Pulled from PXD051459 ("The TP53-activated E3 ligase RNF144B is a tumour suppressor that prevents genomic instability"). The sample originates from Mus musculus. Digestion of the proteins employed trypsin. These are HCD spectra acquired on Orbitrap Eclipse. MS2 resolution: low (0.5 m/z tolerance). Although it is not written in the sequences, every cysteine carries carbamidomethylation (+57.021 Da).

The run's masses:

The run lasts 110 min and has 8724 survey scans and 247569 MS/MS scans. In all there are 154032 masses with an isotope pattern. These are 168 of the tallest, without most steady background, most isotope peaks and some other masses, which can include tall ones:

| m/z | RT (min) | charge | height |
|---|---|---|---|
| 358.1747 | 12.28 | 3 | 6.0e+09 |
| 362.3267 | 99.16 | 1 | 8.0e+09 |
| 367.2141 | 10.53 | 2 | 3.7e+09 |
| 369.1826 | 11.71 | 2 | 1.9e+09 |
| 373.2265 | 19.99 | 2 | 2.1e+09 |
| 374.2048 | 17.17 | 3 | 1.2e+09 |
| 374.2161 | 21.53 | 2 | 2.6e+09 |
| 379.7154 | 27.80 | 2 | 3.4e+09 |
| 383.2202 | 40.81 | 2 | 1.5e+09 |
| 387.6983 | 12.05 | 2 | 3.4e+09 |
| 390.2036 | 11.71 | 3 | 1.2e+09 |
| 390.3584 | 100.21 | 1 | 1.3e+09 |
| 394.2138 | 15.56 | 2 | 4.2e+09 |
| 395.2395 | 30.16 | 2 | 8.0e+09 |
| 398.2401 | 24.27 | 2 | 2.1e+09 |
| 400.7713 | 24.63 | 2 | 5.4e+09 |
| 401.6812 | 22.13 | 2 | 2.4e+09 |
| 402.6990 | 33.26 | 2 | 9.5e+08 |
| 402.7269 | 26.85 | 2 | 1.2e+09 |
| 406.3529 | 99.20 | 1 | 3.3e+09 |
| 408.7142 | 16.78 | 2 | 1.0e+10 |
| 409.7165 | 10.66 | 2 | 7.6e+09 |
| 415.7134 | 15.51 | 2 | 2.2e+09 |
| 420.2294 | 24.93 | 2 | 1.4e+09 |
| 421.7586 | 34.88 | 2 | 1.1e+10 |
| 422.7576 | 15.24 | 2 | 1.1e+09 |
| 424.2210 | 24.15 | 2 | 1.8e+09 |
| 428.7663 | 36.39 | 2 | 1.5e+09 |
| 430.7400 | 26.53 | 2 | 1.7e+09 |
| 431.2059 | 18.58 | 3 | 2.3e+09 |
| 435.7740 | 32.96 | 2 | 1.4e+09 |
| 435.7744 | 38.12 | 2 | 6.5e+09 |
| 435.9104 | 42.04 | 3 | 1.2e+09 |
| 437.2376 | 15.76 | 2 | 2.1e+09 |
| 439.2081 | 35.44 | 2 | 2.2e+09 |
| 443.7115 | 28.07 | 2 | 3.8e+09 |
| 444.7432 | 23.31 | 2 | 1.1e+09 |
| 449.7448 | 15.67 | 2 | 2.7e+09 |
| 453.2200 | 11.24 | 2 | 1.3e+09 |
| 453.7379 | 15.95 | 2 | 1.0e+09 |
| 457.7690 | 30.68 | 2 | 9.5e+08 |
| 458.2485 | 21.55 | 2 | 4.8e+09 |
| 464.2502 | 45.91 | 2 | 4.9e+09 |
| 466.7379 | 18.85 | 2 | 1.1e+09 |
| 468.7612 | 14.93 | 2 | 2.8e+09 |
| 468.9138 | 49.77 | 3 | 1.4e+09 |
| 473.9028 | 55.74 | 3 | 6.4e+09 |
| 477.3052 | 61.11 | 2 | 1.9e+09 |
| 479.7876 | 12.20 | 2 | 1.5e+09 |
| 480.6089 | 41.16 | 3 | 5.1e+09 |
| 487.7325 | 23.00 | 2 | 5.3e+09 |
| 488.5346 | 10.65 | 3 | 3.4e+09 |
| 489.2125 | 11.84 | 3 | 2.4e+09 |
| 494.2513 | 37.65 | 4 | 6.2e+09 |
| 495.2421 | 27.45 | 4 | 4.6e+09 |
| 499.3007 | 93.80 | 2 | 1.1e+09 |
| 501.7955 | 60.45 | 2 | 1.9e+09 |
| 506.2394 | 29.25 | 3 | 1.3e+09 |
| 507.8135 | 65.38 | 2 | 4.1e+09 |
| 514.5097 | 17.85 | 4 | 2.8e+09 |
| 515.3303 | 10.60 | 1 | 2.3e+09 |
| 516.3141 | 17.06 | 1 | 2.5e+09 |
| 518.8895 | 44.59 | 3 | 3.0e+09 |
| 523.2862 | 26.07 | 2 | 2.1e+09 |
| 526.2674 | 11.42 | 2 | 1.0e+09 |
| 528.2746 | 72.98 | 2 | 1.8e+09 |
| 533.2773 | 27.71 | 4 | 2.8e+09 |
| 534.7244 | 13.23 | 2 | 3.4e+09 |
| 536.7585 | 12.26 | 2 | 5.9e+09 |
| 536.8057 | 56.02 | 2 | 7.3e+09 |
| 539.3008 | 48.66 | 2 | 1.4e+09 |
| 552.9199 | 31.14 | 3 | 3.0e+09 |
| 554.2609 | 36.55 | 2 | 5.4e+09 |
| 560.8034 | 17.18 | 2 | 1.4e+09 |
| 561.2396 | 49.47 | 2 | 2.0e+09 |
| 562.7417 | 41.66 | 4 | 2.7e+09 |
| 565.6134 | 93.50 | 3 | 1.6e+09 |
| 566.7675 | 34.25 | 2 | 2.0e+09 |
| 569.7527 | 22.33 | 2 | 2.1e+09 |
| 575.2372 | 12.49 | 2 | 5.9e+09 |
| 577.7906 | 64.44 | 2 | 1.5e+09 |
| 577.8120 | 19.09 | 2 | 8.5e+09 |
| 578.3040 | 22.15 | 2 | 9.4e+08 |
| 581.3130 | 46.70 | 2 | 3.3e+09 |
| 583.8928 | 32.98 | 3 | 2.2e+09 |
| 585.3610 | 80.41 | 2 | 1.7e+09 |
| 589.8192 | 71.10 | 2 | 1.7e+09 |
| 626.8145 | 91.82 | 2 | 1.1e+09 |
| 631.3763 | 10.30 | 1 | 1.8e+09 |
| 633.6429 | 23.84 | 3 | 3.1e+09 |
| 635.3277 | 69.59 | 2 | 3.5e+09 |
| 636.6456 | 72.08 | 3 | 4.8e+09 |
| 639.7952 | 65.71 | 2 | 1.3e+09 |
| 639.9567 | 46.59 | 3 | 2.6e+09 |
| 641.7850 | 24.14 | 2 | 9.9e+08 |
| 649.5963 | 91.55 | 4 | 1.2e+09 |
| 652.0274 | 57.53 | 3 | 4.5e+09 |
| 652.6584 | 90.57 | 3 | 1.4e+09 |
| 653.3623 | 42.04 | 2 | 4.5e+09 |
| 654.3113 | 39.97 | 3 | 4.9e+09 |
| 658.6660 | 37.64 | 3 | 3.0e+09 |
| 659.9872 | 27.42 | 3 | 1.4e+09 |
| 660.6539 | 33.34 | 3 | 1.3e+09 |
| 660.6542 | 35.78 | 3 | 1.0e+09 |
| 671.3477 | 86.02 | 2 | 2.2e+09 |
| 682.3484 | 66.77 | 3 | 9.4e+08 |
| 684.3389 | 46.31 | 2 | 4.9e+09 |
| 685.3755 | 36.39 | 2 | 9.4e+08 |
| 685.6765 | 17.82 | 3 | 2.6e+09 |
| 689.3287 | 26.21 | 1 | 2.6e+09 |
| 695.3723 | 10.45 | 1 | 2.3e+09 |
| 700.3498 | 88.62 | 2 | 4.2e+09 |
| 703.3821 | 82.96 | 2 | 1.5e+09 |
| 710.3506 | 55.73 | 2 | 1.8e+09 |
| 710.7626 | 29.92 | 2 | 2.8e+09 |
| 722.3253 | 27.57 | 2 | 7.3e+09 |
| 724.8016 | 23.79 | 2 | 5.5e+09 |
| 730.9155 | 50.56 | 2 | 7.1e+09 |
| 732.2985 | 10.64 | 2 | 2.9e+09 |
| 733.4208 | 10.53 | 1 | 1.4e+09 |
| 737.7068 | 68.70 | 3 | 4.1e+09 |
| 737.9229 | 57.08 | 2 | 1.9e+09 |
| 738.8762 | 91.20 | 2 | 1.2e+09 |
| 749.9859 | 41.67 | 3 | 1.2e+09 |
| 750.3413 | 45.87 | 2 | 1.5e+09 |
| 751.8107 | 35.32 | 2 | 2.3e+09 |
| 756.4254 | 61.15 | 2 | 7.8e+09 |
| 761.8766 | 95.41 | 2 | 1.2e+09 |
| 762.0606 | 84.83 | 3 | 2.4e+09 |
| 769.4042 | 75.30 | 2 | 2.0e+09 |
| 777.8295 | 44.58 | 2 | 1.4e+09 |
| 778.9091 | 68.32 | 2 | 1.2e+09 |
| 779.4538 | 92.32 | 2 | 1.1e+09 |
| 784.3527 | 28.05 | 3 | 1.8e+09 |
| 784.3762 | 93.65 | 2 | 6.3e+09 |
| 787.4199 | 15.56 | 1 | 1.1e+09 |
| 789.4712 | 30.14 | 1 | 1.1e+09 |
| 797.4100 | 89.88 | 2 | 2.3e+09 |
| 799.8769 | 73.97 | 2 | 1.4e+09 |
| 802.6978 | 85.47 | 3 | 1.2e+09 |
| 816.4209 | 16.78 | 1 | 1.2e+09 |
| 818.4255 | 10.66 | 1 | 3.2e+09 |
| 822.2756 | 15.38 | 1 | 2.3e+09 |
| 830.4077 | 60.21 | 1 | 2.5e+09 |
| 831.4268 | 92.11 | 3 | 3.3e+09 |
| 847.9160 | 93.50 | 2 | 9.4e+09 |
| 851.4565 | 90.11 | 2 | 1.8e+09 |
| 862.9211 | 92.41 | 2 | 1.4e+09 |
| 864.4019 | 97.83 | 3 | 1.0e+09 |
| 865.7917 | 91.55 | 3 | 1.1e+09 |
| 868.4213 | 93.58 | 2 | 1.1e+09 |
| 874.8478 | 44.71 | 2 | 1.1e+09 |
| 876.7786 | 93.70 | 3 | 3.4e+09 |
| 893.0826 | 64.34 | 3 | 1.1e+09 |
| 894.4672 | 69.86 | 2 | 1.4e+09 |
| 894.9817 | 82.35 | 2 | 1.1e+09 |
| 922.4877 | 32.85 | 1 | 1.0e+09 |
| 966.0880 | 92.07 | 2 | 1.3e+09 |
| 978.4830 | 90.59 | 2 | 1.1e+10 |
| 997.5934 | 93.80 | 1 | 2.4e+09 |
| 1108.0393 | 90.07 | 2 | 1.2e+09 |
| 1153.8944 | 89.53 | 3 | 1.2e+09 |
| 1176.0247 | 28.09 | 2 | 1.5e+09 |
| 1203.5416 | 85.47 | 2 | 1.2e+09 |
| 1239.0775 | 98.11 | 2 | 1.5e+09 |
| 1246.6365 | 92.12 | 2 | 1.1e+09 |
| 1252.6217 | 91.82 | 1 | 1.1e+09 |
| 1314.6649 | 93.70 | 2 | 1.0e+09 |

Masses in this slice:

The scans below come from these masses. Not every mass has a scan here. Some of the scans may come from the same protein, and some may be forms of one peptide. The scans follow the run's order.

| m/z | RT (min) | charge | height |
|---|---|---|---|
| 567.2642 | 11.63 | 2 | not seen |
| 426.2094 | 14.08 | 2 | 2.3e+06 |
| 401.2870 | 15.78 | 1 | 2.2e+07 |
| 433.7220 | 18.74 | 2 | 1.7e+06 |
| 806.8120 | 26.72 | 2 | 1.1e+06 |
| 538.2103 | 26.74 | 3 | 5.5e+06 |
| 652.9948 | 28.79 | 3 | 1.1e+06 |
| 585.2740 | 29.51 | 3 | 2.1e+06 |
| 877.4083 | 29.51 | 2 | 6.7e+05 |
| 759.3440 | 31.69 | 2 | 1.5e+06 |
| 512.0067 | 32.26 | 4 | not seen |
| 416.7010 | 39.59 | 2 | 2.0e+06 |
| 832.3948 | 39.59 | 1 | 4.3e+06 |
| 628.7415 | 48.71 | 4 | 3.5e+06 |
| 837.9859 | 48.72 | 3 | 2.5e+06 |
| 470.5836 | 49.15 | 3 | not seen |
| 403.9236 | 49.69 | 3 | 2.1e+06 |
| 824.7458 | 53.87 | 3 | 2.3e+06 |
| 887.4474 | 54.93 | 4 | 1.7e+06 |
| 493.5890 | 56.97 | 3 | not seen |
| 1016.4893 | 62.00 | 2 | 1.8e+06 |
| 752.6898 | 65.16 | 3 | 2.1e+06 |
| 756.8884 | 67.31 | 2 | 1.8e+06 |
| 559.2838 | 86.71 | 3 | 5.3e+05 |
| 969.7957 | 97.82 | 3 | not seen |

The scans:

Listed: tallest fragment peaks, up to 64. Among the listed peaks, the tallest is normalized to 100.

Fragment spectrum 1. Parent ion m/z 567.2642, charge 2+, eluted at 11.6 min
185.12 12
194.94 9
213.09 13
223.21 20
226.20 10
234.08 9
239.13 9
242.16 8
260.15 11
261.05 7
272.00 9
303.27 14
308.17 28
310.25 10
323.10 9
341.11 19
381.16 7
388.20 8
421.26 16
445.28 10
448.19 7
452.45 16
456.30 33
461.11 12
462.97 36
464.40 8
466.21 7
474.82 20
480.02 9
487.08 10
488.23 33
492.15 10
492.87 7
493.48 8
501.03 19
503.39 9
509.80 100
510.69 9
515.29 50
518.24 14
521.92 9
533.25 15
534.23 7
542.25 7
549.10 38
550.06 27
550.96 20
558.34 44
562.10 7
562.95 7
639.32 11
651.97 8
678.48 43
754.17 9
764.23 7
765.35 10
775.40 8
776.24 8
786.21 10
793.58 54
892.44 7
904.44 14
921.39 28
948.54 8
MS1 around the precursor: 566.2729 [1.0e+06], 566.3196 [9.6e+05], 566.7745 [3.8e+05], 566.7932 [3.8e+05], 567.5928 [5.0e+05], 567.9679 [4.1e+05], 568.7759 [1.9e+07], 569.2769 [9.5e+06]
Likeliest peptide: DPQDYPDRK
Reliability: very high
Protein: DNA polymerase alpha catalytic subunit (Pola1, P33609)
Interpreted peaks: a2 at 185.12 | b2 at 213.09 | y2 at 303.27 | b3-H2O at 323.10 | b3 at 341.11 | y6-H2O 2+ at 388.20 | b4 at 456.30 | y8 2+ at 509.80 | y4 at 515.29 | precursor-H2O 2+ at 558.34 | y5 at 678.48 | y6-H2O at 775.40 | y6 at 793.58 | y7-NH3 at 904.44 | y7 at 921.39

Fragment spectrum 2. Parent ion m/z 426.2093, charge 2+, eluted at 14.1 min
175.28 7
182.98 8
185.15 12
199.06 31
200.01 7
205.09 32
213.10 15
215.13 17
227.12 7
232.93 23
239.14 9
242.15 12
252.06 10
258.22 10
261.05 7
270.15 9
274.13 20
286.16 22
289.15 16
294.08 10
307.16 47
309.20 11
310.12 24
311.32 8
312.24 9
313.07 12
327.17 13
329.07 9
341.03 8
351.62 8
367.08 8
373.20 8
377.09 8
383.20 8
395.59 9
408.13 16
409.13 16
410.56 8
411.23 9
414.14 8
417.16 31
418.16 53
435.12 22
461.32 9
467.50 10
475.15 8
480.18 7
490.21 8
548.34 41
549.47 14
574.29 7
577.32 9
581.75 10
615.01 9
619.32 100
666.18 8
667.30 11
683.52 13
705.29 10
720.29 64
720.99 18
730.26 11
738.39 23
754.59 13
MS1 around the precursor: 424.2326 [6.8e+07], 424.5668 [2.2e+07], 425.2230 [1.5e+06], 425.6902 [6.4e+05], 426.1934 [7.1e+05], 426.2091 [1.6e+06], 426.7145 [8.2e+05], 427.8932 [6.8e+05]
Likeliest peptide: MTAIQCK
Reliability: very high
Protein: Transcriptional regulator ATRX (Atrx, Q61687)
Interpreted peaks: a2 at 205.09 | b2-H2O at 215.13 | b2 at 232.93 | b3-H2O at 286.16 | y2 at 307.16 | y5 2+ at 310.12 | y6-H2O 2+ at 351.62 | y3 at 435.12 | y4 at 548.34 | y4 isotope at 549.47 | y5 at 619.32 | b6 at 705.29 | y6 at 720.29

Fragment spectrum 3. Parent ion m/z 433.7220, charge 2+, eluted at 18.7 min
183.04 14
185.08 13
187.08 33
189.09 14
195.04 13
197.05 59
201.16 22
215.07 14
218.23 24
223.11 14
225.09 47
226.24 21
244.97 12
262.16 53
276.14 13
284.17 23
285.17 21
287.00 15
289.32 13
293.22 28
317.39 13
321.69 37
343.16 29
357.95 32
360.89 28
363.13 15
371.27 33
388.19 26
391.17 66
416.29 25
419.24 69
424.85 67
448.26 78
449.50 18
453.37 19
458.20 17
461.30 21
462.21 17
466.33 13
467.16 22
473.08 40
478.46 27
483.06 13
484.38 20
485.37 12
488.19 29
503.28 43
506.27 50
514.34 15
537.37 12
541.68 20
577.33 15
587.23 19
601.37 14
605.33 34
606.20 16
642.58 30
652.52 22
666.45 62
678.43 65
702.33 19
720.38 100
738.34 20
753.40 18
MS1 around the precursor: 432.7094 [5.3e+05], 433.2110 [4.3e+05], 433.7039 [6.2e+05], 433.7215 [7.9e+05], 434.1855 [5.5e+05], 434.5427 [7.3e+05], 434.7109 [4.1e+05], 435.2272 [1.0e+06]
Likeliest peptide: [-17.0265]-QLGHSVDK
Reliability: very high
Protein: Elongator complex protein 3 (Elp3, Q9CZX0)
Interpreted peaks: a2 at 197.05 | b2 at 225.09 | y2 at 262.16 | y5 2+ at 293.22 | y6 2+ at 321.69 | b4 at 419.24 | precursor-H2O 2+ at 424.85 | y4 at 448.26 | b5 at 506.27 | b6 at 605.33 | b6 isotope at 606.20 | b7-H2O at 702.33 | b7 at 720.38

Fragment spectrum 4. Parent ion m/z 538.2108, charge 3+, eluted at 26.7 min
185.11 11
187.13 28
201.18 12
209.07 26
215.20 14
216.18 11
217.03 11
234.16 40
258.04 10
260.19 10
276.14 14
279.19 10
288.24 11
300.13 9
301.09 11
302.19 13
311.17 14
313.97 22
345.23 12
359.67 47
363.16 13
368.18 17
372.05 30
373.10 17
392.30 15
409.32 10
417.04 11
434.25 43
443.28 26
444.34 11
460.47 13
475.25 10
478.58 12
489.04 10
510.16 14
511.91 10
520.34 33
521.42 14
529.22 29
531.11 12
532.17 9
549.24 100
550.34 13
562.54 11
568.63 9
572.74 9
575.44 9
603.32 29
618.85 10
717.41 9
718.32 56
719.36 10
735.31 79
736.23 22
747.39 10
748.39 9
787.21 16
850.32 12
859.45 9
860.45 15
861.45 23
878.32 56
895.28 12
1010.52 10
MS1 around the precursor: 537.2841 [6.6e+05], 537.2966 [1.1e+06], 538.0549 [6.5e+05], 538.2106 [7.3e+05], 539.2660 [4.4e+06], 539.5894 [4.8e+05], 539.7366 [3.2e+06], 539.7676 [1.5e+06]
Likeliest peptide: AHYACDCWDAESK
Reliability: very high
Protein: Glycine--tRNA ligase (Gars1, Q9CZD3)
Interpreted peaks: b2 at 209.07 | y2 at 234.16 | b5 2+ at 302.19 | y3-H2O at 345.23 | b6 2+ at 359.67 | y3 at 363.16 | y6 2+ at 368.18 | b3 at 372.05 | y4 at 434.25 | b4 at 443.28 | y5 at 549.24 | y5 isotope at 550.34 | b5 at 603.32 | b6 at 718.32 | b6 isotope at 719.36 | y6 at 735.31 | y6 isotope at 736.23 | b7 at 878.32 | y8 at 1010.52

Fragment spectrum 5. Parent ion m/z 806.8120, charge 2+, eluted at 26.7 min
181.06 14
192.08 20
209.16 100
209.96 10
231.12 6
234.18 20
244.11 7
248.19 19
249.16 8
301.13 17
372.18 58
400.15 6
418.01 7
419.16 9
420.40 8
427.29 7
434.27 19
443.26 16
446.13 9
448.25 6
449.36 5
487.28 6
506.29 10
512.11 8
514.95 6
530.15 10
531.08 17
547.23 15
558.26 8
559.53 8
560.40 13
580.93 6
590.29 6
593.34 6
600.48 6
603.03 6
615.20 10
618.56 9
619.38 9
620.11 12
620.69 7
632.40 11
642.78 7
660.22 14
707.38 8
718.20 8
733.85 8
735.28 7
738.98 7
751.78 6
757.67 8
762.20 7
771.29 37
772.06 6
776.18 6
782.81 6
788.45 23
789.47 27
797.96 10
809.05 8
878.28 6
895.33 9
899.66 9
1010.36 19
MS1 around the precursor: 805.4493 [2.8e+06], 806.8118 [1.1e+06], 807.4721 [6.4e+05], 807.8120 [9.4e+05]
The same neutral mass as scan 4, in a different charge state and at about the same time. Recurring here: that scan's b2, b3, b4, b6, y2, y4, y6 and y8.
Likeliest peptide: AHYACDCWDAESK
Reliability: very high
Protein: Glycine--tRNA ligase (Gars1, Q9CZD3)
Interpreted peaks: a2 at 181.06 | b2 at 209.16 | y2 at 234.18 | b3 at 372.18 | y4 at 434.27 | b4 at 443.26 | y7 2+ at 448.25 | b6 at 718.20 | b12 2+ at 733.85 | y6 at 735.28 | y12 2+ at 771.29 | precursor-H2O 2+ at 797.96 | y7 at 895.33 | y8 at 1010.36

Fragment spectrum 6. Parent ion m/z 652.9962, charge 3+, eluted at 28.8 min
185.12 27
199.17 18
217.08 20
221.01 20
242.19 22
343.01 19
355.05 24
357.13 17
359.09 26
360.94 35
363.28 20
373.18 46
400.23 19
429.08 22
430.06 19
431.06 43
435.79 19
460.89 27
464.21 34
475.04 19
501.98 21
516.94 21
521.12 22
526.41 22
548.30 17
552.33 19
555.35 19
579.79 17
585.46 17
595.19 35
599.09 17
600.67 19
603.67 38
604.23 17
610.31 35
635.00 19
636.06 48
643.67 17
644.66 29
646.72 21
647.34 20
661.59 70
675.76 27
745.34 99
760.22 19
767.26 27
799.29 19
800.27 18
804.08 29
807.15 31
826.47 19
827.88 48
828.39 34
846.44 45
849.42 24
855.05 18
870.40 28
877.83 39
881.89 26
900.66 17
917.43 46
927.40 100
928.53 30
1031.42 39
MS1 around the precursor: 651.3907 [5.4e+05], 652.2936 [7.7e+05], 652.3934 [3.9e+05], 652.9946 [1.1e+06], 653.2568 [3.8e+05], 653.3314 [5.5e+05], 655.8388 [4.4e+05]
Likeliest peptide: RAAAASAAEAGIATPGTEGER
Reliability: very high
Protein: a variant or close relative of 26S proteasome non-ATPase regulatory subunit 4 (Psmd4, O35226)
Interpreted peaks: b5 2+ at 221.01 | y7 2+ at 373.18 | b9 2+ at 400.23 | b10 2+ at 435.79 | b11 2+ at 464.21 | y12 2+ at 579.79 | y7 at 745.34 | b9 or b18 2+ at 799.29 | b19 2+ at 827.88 | y8 at 846.44 | b10 at 870.40 | y9 at 917.43 | b11 at 927.40 | b11 isotope at 928.53

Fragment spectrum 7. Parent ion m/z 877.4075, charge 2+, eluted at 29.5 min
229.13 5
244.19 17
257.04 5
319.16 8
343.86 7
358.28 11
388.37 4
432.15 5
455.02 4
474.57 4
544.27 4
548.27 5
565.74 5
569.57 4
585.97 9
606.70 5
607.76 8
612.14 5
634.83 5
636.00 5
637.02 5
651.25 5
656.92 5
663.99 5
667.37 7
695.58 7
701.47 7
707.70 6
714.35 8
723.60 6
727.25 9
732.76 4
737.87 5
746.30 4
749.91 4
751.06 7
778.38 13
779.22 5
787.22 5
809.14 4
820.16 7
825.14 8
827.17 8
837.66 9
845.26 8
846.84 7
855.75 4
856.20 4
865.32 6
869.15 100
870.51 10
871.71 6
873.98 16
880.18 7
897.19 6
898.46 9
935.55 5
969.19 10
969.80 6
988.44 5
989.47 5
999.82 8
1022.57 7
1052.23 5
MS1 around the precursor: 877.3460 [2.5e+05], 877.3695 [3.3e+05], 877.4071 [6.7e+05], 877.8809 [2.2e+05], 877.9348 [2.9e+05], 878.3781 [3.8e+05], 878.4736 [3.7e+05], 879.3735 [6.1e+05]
Likeliest peptide: QAHSQDVNCVAWNPK
Reliability: high
Protein: Probable cytosolic iron-sulfur protein assembly protein CIAO1 (Ciao1, Q99KN2)
Interpreted peaks: y2 at 244.19 | b3-H2O at 319.16 | y3 at 358.28 | y4 at 544.27 | b6 at 667.37 | y6 at 714.35 | y8 at 988.44

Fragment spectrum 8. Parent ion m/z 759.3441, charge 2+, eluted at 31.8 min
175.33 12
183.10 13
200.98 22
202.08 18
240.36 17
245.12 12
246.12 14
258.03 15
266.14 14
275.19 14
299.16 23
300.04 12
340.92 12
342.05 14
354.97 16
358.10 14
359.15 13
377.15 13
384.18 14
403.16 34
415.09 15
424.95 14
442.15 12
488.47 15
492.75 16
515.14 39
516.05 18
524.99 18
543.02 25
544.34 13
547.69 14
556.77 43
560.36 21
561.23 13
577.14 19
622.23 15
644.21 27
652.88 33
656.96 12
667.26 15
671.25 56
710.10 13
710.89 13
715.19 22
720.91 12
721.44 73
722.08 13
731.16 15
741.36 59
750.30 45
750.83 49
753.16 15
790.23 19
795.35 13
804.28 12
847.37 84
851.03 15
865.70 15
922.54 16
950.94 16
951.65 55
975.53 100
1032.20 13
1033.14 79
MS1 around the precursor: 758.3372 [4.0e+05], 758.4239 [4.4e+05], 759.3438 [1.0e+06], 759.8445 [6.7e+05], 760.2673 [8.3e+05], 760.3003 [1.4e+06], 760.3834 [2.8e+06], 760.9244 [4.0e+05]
Likeliest peptide: [-17.0265]-QYMHQGNVAETTR
Reliability: very high
Protein: Coiled-coil and C2 domain-containing protein 1B (Cc2d1b, Q8BRN9)
Interpreted peaks: b2-NH3 or y2-H2O at 258.03 | b2 at 275.19 | y3 at 377.15 | a4 at 515.14 | b4-H2O at 524.99 | b4 at 543.02 | y10 2+ at 556.77 | y5 at 577.14 | b5 at 671.25 | b6-H2O at 710.10 | precursor-H2O 2+ at 750.30 | y7 at 790.23 | y8 at 847.37 | y9 at 975.53

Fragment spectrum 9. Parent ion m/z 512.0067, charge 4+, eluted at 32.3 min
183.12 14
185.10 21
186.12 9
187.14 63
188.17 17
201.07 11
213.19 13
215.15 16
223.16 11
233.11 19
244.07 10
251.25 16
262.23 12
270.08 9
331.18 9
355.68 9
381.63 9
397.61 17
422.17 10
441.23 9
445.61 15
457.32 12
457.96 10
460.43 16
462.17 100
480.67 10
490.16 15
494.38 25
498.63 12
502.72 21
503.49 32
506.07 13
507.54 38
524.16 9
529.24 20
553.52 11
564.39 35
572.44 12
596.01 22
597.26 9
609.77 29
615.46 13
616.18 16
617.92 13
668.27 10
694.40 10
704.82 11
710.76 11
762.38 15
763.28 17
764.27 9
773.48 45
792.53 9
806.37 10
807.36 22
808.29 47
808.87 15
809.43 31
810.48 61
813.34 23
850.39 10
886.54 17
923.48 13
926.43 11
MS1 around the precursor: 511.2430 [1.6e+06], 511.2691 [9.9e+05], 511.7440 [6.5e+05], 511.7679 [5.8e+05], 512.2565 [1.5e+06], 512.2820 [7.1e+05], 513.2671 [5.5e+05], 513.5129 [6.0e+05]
Likeliest peptide: SLHDALSGHTSNN[+0.9840]IHEAIK
Reliability: low
Lower-ranked matches: SLHDALSGHTSN[+0.9840]NIHEAIK (low)
Protein: Elongator complex protein 3 (Elp3, Q9CZX0)
Interpreted peaks, taking the likeliest candidate: b2-H2O at 183.12 | b2 at 201.07 | y3 at 331.18 | precursor-H2O 4+ at 507.54 | b5 at 524.16 | y10 2+ at 564.39 | b13 2+ at 668.27 | y13 2+ at 704.82 | b8-H2O at 763.28 | b8-H2O isotope at 764.27

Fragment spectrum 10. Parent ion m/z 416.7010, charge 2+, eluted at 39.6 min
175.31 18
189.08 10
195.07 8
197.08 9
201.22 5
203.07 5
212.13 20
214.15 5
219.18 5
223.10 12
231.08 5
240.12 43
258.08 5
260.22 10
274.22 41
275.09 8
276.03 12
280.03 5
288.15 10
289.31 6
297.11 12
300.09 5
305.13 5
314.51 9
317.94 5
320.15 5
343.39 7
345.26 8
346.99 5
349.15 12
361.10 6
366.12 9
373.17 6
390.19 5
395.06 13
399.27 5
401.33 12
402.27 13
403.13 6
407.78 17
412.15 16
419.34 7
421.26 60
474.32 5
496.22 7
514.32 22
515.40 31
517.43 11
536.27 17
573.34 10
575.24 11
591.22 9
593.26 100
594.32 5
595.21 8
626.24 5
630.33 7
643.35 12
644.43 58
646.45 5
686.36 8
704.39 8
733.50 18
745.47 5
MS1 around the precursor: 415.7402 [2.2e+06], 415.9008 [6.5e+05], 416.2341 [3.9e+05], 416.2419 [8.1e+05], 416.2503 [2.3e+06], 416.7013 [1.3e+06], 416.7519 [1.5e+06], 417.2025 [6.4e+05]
Likeliest peptide: [-17.0265]-QQGDFVR
Reliability: very high
Protein: Glycine--tRNA ligase (Gars1, Q9CZD3)
Interpreted peaks: a2 at 212.13 | b2-NH3 at 223.10 | b2 at 240.12 | y2 at 274.22 | b3-NH3 at 280.03 | b3 at 297.11 | b4-NH3 at 395.06 | precursor-H2O 2+ at 407.78 | b4 at 412.15 | y3 at 421.26 | y4 at 536.27 | y5 at 593.26 | y5 isotope at 594.32 | a6 at 630.33 | y6-NH3 at 704.39

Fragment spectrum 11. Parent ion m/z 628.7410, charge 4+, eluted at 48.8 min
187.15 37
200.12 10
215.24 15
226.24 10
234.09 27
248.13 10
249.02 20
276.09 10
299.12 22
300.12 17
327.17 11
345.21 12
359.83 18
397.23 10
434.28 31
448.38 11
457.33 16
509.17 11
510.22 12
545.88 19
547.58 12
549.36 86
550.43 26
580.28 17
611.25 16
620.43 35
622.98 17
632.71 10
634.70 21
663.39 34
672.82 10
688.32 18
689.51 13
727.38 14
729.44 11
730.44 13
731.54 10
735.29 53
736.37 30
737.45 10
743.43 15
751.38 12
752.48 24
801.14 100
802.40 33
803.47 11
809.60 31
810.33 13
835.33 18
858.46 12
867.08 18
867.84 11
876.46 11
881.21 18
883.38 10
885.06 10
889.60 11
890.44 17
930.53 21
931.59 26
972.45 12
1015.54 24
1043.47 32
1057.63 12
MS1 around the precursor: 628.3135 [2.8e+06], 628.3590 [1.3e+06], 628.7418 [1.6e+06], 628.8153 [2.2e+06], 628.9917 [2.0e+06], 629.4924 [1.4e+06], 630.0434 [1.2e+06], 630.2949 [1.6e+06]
Against scan 4, the neutral mass is about 899.32 Da heavier. Shared peaks include that scan's y2, y4, y5 and y6. Moved by the same mass, divided by the ion's charge: scan 4's b6 2+ to 809.60 (b13 2+ here).
Likeliest peptide: QHMENEMAHYACDCWDAESK
Reliability: high
Protein: Glycine--tRNA ligase (Gars1, Q9CZD3)
Interpreted peaks: y2 at 234.09 | b2-H2O at 248.13 | y3-H2O at 345.21 | b3 at 397.23 | y4 at 434.28 | y7 2+ or b11 3+ at 448.38 | y5 at 549.36 | y5 isotope at 550.43 | y6 at 735.29 | y6 isotope at 736.37 | b13 2+ at 809.60 | b7-NH3 at 883.38 | b14 2+ at 889.60

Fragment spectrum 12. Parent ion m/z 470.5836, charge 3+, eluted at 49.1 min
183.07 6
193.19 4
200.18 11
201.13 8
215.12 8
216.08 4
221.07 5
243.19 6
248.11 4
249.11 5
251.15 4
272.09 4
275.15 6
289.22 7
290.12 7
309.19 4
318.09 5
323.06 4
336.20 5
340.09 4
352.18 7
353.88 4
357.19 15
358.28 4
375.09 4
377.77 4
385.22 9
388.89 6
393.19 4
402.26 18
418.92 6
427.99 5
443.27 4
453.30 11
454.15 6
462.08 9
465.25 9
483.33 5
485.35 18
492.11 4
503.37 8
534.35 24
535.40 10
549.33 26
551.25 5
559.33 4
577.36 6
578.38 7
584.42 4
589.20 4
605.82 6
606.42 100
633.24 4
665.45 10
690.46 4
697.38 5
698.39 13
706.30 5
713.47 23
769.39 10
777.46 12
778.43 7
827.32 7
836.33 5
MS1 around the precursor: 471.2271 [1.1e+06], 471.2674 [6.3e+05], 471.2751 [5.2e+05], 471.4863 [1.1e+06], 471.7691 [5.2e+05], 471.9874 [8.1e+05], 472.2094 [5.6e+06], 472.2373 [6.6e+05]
Likeliest peptide: unassigned

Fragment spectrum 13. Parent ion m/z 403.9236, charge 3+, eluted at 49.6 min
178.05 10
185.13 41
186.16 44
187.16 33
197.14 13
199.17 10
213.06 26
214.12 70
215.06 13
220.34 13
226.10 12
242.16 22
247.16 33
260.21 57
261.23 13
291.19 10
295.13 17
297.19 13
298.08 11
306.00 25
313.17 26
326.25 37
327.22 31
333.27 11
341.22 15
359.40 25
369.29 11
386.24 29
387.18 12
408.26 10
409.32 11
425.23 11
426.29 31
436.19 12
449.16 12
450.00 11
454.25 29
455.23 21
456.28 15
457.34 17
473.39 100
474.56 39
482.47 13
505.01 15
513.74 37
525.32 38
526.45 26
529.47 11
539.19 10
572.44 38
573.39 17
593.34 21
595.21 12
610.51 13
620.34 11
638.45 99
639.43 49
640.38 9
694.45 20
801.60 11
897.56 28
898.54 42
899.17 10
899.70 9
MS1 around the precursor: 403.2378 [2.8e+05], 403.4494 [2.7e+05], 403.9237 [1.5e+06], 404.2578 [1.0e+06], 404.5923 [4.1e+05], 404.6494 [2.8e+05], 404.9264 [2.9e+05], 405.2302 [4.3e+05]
Likeliest peptide: ALKPDLVNVIK
Reliability: very high
Protein: DNA polymerase alpha catalytic subunit (Pola1, P33609)
Interpreted peaks: b2 at 185.13 | y2-H2O at 242.16 | y2 at 260.21 | b3 at 313.17 | y3 at 359.40 | b7 2+ at 369.29 | b8 2+ at 426.29 | y4 at 473.39 | y4 isotope at 474.56 | y9 2+ at 513.74 | b5 at 525.32 | y5 at 572.44 | y5 isotope at 573.39 | b6 at 638.45 | b6 isotope at 639.43 | y8 at 897.56

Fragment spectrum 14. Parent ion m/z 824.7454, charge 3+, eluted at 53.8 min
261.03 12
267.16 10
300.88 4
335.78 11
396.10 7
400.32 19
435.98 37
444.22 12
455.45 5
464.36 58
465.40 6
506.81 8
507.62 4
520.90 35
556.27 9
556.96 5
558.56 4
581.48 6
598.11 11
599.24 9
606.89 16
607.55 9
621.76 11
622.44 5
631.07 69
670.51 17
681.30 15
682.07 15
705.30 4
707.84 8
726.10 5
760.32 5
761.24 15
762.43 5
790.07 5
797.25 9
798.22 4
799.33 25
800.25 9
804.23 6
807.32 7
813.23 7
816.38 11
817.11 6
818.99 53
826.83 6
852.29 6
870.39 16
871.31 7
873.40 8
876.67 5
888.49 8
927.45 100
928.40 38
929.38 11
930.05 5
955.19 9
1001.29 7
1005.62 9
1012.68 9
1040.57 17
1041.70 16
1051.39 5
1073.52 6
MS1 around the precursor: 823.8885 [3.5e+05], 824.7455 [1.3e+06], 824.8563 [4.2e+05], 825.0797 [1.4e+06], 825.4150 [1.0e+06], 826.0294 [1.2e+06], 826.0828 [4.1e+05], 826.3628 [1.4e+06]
Likeliest peptide: RAAAASAAEAGIATPGTEDSDDALLK
Reliability: high
Protein: 26S proteasome non-ATPase regulatory subunit 4 (Psmd4, O35226)
Interpreted peaks: b8 2+ at 335.78 | b9 2+ at 400.32 | b10 2+ at 435.98 | y4 at 444.22 | b11 2+ at 464.36 | b12 2+ at 520.90 | b13 2+ at 556.27 | b14 2+ at 606.89 | y12 2+ at 631.07 | b8 at 670.51 | y13 2+ at 681.30 | y14-H2O 2+ at 707.84 | y7 at 761.24 | y7 isotope at 762.43 | b9 at 799.33 | b9 isotope at 800.25 | precursor-H2O 3+ at 818.99 | b10-H2O at 852.29 | b10 at 870.39 | b10 isotope at 871.31 | b11 at 927.45 | b11 isotope at 928.40 | y9 at 1005.62 | b12 at 1040.57

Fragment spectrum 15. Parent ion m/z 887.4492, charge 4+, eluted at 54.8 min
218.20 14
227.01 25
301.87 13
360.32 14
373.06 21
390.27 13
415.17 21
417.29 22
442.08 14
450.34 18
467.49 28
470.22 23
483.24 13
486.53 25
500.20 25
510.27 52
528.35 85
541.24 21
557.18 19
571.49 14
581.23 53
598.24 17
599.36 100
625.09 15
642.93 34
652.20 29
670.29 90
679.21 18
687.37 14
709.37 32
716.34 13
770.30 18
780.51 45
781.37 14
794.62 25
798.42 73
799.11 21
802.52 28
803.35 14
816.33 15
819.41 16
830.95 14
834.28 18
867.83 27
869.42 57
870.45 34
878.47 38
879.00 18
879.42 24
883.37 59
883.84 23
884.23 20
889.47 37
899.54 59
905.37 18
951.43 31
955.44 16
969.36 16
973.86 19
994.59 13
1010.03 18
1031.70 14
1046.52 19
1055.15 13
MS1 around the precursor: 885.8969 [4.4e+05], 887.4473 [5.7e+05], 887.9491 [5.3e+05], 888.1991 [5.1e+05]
Likeliest peptide: KPELLQEETVPASHSSGFLGSKPEVPGPQEESR
Reliability: high
Protein: Protein PRRC2A (Prrc2a, Q7TSC1)
Interpreted peaks: b4-H2O or y8 2+ at 450.34 | b5 at 581.23 | b6 or y20 3+ at 709.37 | b14 2+ at 780.51 | y7 at 802.52 | y7 isotope at 803.35 | b16 2+ at 867.83 | y16 2+ at 879.00 | precursor-H2O 4+ at 883.37 | y8 at 899.54 | y18 2+ at 951.43 | b18 2+ at 969.36 | y19 2+ at 994.59

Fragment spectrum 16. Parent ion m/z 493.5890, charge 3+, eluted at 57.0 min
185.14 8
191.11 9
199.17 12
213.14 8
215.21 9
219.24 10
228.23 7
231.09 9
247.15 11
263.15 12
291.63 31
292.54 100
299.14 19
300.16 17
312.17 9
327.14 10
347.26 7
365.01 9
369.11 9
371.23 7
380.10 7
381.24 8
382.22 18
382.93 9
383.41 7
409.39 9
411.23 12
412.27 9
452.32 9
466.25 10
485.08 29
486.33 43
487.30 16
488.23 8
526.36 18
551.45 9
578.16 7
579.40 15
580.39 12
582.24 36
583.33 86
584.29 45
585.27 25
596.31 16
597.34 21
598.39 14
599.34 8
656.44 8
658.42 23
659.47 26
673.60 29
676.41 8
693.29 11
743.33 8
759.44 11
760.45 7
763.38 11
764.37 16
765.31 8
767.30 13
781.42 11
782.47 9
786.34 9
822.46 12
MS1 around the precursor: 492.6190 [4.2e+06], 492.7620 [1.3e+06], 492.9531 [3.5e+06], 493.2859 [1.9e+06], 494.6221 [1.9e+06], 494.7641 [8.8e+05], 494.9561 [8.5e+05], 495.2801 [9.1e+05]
Likeliest peptide: KYSSLNLFDTYK
Reliability: high
Protein: Protein PRRC2A (Prrc2a, Q7TSC1)
Interpreted peaks: b6 2+ at 347.26 | y3 at 411.23 | b4 at 466.25 | y4 at 526.36 | b5 at 579.40 | y5-NH3 at 656.44 | y5 at 673.60

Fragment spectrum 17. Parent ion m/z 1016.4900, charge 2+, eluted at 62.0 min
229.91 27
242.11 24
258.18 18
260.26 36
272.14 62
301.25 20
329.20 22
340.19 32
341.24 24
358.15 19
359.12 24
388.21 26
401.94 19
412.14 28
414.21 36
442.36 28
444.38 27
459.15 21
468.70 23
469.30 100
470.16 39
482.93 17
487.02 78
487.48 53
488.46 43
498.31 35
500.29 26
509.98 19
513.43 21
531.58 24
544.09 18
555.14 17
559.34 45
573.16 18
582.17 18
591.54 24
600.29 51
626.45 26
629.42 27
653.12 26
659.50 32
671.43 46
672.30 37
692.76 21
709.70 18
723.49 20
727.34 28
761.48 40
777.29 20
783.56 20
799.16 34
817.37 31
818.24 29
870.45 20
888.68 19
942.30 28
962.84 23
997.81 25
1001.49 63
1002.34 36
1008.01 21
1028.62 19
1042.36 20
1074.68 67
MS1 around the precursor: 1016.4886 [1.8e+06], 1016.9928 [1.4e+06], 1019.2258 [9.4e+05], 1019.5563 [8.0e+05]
Against scan 14, the neutral mass is about 440.25 Da lighter. Recurring here: scan 14's y4 and y7. Moved by the same mass: scan 14's b9 to 359.12 (b4 here), b11 to 487.02 (b6 here), b12 to 600.29 (b7 here).
Likeliest peptide: SAAEAGIATPGTEDSDDALLK
Reliability: very high
Protein: 26S proteasome non-ATPase regulatory subunit 4 (Psmd4, O35226)
Interpreted peaks: y2 at 260.26 | b4 at 359.12 | b5-H2O at 412.14 | y4 at 444.38 | a6 at 459.15 | b6-H2O at 469.30 | b6-H2O isotope at 470.16 | b6 at 487.02 | y5 at 559.34 | b7 at 600.29 | b8 at 671.43 | y7 at 761.48

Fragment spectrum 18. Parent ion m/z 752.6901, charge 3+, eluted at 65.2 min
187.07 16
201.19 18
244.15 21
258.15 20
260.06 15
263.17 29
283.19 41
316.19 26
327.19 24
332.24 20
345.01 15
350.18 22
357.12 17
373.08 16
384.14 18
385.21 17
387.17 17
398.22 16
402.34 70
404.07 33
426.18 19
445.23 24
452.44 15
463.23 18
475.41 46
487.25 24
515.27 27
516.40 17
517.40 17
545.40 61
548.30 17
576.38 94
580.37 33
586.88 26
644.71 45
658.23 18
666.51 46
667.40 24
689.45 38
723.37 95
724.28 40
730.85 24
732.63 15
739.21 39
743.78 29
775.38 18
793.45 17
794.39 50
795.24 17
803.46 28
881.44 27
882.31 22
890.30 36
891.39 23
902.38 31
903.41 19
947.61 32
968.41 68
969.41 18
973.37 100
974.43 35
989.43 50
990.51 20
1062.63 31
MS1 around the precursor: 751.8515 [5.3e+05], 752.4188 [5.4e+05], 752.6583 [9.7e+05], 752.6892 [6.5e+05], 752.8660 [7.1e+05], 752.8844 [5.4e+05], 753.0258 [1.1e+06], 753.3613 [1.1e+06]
Likeliest peptide: AGDTVSYVICQDGSNLTATQR
Reliability: very high
Protein: DNA polymerase alpha catalytic subunit (Pola1, P33609)
Interpreted peaks: b3 at 244.15 | b4-H2O at 327.19 | y3-NH3 at 387.17 | y7 2+ at 402.34 | y3 at 404.07 | b5-H2O at 426.18 | y4 at 475.41 | y5 at 576.38 | y6 at 689.45 | y13 2+ at 732.63 | b8-H2O or b15-H2O 2+ at 775.38 | b8 at 793.45 | y7 at 803.46 | y8 at 890.30 | y8 isotope at 891.39 | y9 at 947.61 | y10 at 1062.63

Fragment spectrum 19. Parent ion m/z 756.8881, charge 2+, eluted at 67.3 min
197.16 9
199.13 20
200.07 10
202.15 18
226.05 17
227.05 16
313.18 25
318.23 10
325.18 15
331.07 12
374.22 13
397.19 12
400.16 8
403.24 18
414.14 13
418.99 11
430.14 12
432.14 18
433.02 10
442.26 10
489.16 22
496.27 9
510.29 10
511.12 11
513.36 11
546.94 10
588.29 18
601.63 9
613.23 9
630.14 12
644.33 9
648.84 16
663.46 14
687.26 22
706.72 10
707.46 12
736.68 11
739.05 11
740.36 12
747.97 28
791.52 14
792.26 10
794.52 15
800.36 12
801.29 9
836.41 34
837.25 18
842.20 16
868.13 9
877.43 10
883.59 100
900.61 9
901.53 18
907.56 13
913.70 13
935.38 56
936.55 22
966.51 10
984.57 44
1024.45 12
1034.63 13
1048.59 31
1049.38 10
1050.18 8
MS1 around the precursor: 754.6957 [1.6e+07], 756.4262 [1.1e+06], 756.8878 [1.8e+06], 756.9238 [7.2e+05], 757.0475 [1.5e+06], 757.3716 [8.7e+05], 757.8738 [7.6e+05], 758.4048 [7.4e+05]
Likeliest peptide: VVNSETPVVVDFHA
Reliability: very high
Protein: Thioredoxin, mitochondrial (Txn2, P97493)
Interpreted peaks: b2 at 199.13 | b3 at 313.18 | y3 at 374.22 | b4 at 400.16 | y8 2+ at 442.26 | y4 at 489.16 | y5 at 588.29 | b6-NH3 at 613.23 | y6 at 687.26 | y13 2+ at 707.46 | precursor-H2O 2+ at 747.97 | y8 at 883.59 | b9-H2O at 907.56 | y9-H2O at 966.51 | y9 at 984.57

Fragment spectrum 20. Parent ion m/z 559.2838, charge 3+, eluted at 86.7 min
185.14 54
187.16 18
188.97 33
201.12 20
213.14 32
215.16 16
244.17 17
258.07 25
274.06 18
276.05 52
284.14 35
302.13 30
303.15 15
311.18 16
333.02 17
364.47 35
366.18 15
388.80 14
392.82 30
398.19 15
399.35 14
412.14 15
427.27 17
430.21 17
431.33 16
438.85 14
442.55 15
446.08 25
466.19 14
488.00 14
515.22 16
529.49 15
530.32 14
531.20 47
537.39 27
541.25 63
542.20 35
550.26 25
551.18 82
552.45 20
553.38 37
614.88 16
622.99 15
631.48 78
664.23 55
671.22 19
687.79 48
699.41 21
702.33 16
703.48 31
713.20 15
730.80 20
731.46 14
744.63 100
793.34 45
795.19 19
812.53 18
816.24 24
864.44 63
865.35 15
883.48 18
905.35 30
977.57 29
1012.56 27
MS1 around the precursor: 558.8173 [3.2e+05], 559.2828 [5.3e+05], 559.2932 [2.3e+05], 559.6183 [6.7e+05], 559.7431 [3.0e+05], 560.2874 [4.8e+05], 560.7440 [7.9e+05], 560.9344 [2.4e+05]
Likeliest peptide: STLLHFLAEICDEK
Reliability: very high
Protein: Protein diaphanous homolog 2 (Diaph2, O70566)
Interpreted peaks: b2 at 188.97 | y2-H2O at 258.07 | a3 at 274.06 | y2 at 276.05 | b3-H2O at 284.14 | b3 at 302.13 | b8 2+ at 442.55 | y4 at 551.18 | precursor-H2O 3+ at 553.38 | y10 2+ at 631.48 | y5 at 664.23 | y11 2+ at 687.79 | b6 at 699.41 | y12 2+ at 744.63 | y6 at 793.34 | y13 2+ at 795.19 | b7 at 812.53 | y7 at 864.44 | y7 isotope at 865.35 | b8 at 883.48 | y8 at 977.57 | b9 at 1012.56

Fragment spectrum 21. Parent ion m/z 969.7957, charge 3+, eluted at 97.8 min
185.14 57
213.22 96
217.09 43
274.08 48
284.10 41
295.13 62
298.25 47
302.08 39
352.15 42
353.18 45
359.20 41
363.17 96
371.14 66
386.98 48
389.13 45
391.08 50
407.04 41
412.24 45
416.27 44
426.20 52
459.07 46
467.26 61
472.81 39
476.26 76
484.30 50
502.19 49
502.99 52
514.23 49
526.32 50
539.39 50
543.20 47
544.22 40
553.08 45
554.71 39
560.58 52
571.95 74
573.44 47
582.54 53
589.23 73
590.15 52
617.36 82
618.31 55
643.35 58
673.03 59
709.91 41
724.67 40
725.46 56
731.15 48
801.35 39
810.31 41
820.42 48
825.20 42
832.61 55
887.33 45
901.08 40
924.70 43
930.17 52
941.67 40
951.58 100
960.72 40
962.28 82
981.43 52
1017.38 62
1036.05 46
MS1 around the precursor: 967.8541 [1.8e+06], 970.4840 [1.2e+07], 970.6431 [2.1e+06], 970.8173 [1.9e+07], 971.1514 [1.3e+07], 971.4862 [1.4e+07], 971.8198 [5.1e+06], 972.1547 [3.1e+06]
Likeliest peptide: LVLEYLSACDECYISEMELLLSEK
Reliability: high
Protein: Glycine--tRNA ligase (Gars1, Q9CZD3)
Interpreted peaks: a2 at 185.14 | b2 at 213.22 | a3 at 298.25 | y3 at 363.17 | y4 at 476.26 | y5 at 589.23 | y15 2+ at 930.17

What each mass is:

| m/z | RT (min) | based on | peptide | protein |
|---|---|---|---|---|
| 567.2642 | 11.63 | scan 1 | DPQDYPDRK | Pola1 |
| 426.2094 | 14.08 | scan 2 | MTAIQCK | Atrx |
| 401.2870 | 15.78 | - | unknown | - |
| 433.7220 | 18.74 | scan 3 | [-17.0265]-QLGHSVDK | Elp3 |
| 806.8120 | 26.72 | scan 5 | AHYACDCWDAESK | Gars1 |
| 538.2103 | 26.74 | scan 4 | AHYACDCWDAESK | Gars1 |
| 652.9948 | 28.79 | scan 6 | RAAAASAAEAGIATPGTEGER | a variant or close relative of Psmd4 |
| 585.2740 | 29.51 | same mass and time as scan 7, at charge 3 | QAHSQDVNCVAWNPK | Ciao1 |
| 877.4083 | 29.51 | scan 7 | QAHSQDVNCVAWNPK | Ciao1 |
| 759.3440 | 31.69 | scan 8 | [-17.0265]-QYMHQGNVAETTR | Cc2d1b |
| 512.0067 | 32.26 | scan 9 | SLHDALSGHTSNN[+0.9840]IHEAIK (site uncertain) | Elp3 |
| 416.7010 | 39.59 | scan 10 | [-17.0265]-QQGDFVR | Gars1 |
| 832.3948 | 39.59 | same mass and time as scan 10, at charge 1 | [-17.0265]-QQGDFVR | Gars1 |
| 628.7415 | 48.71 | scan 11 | QHMENEMAHYACDCWDAESK | Gars1 |
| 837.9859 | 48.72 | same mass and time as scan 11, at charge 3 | QHMENEMAHYACDCWDAESK | Gars1 |
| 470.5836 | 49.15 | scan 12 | unknown | - |
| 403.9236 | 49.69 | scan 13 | ALKPDLVNVIK | Pola1 |
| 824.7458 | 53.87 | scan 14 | RAAAASAAEAGIATPGTEDSDDALLK | Psmd4 |
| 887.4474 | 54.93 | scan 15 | KPELLQEETVPASHSSGFLGSKPEVPGPQEESR | Prrc2a |
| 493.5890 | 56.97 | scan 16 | KYSSLNLFDTYK | Prrc2a |
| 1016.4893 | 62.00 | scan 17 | SAAEAGIATPGTEDSDDALLK | Psmd4 |
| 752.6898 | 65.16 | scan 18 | AGDTVSYVICQDGSNLTATQR | Pola1 |
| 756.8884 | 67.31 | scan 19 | VVNSETPVVVDFHA | Txn2 |
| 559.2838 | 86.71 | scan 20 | STLLHFLAEICDEK | Diaph2 |
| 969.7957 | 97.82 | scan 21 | LVLEYLSACDECYISEMELLLSEK | Gars1 |

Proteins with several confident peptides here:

- Scans 1, 13 and 18: 3 peptides of DNA polymerase alpha catalytic subunit (Pola1, P33609). These scans cover residues 524-534, 1146-1154 and 1175-1195 of its 1465 residues.
- Scans 3 and 9: 2 peptides of Elongator complex protein 3 (Elp3, Q9CZX0). These scans cover residues 157-164 and 188-206 of its 547 residues.
- Scans 4, 5, 10, 11 and 21: 4 peptides of Glycine--tRNA ligase (Gars1, Q9CZD3). These scans cover residues 63-69, 421-440 and 504-527 of its 729 residues.
- Scans 6, 14 and 17: 3 peptides of 26S proteasome non-ATPase regulatory subunit 4 (Psmd4, O35226) or of its close relatives.
- Scans 15 and 16: 2 peptides of Protein PRRC2A (Prrc2a, Q7TSC1). These scans cover residues 16-27 and 1563-1595 of its 2158 residues.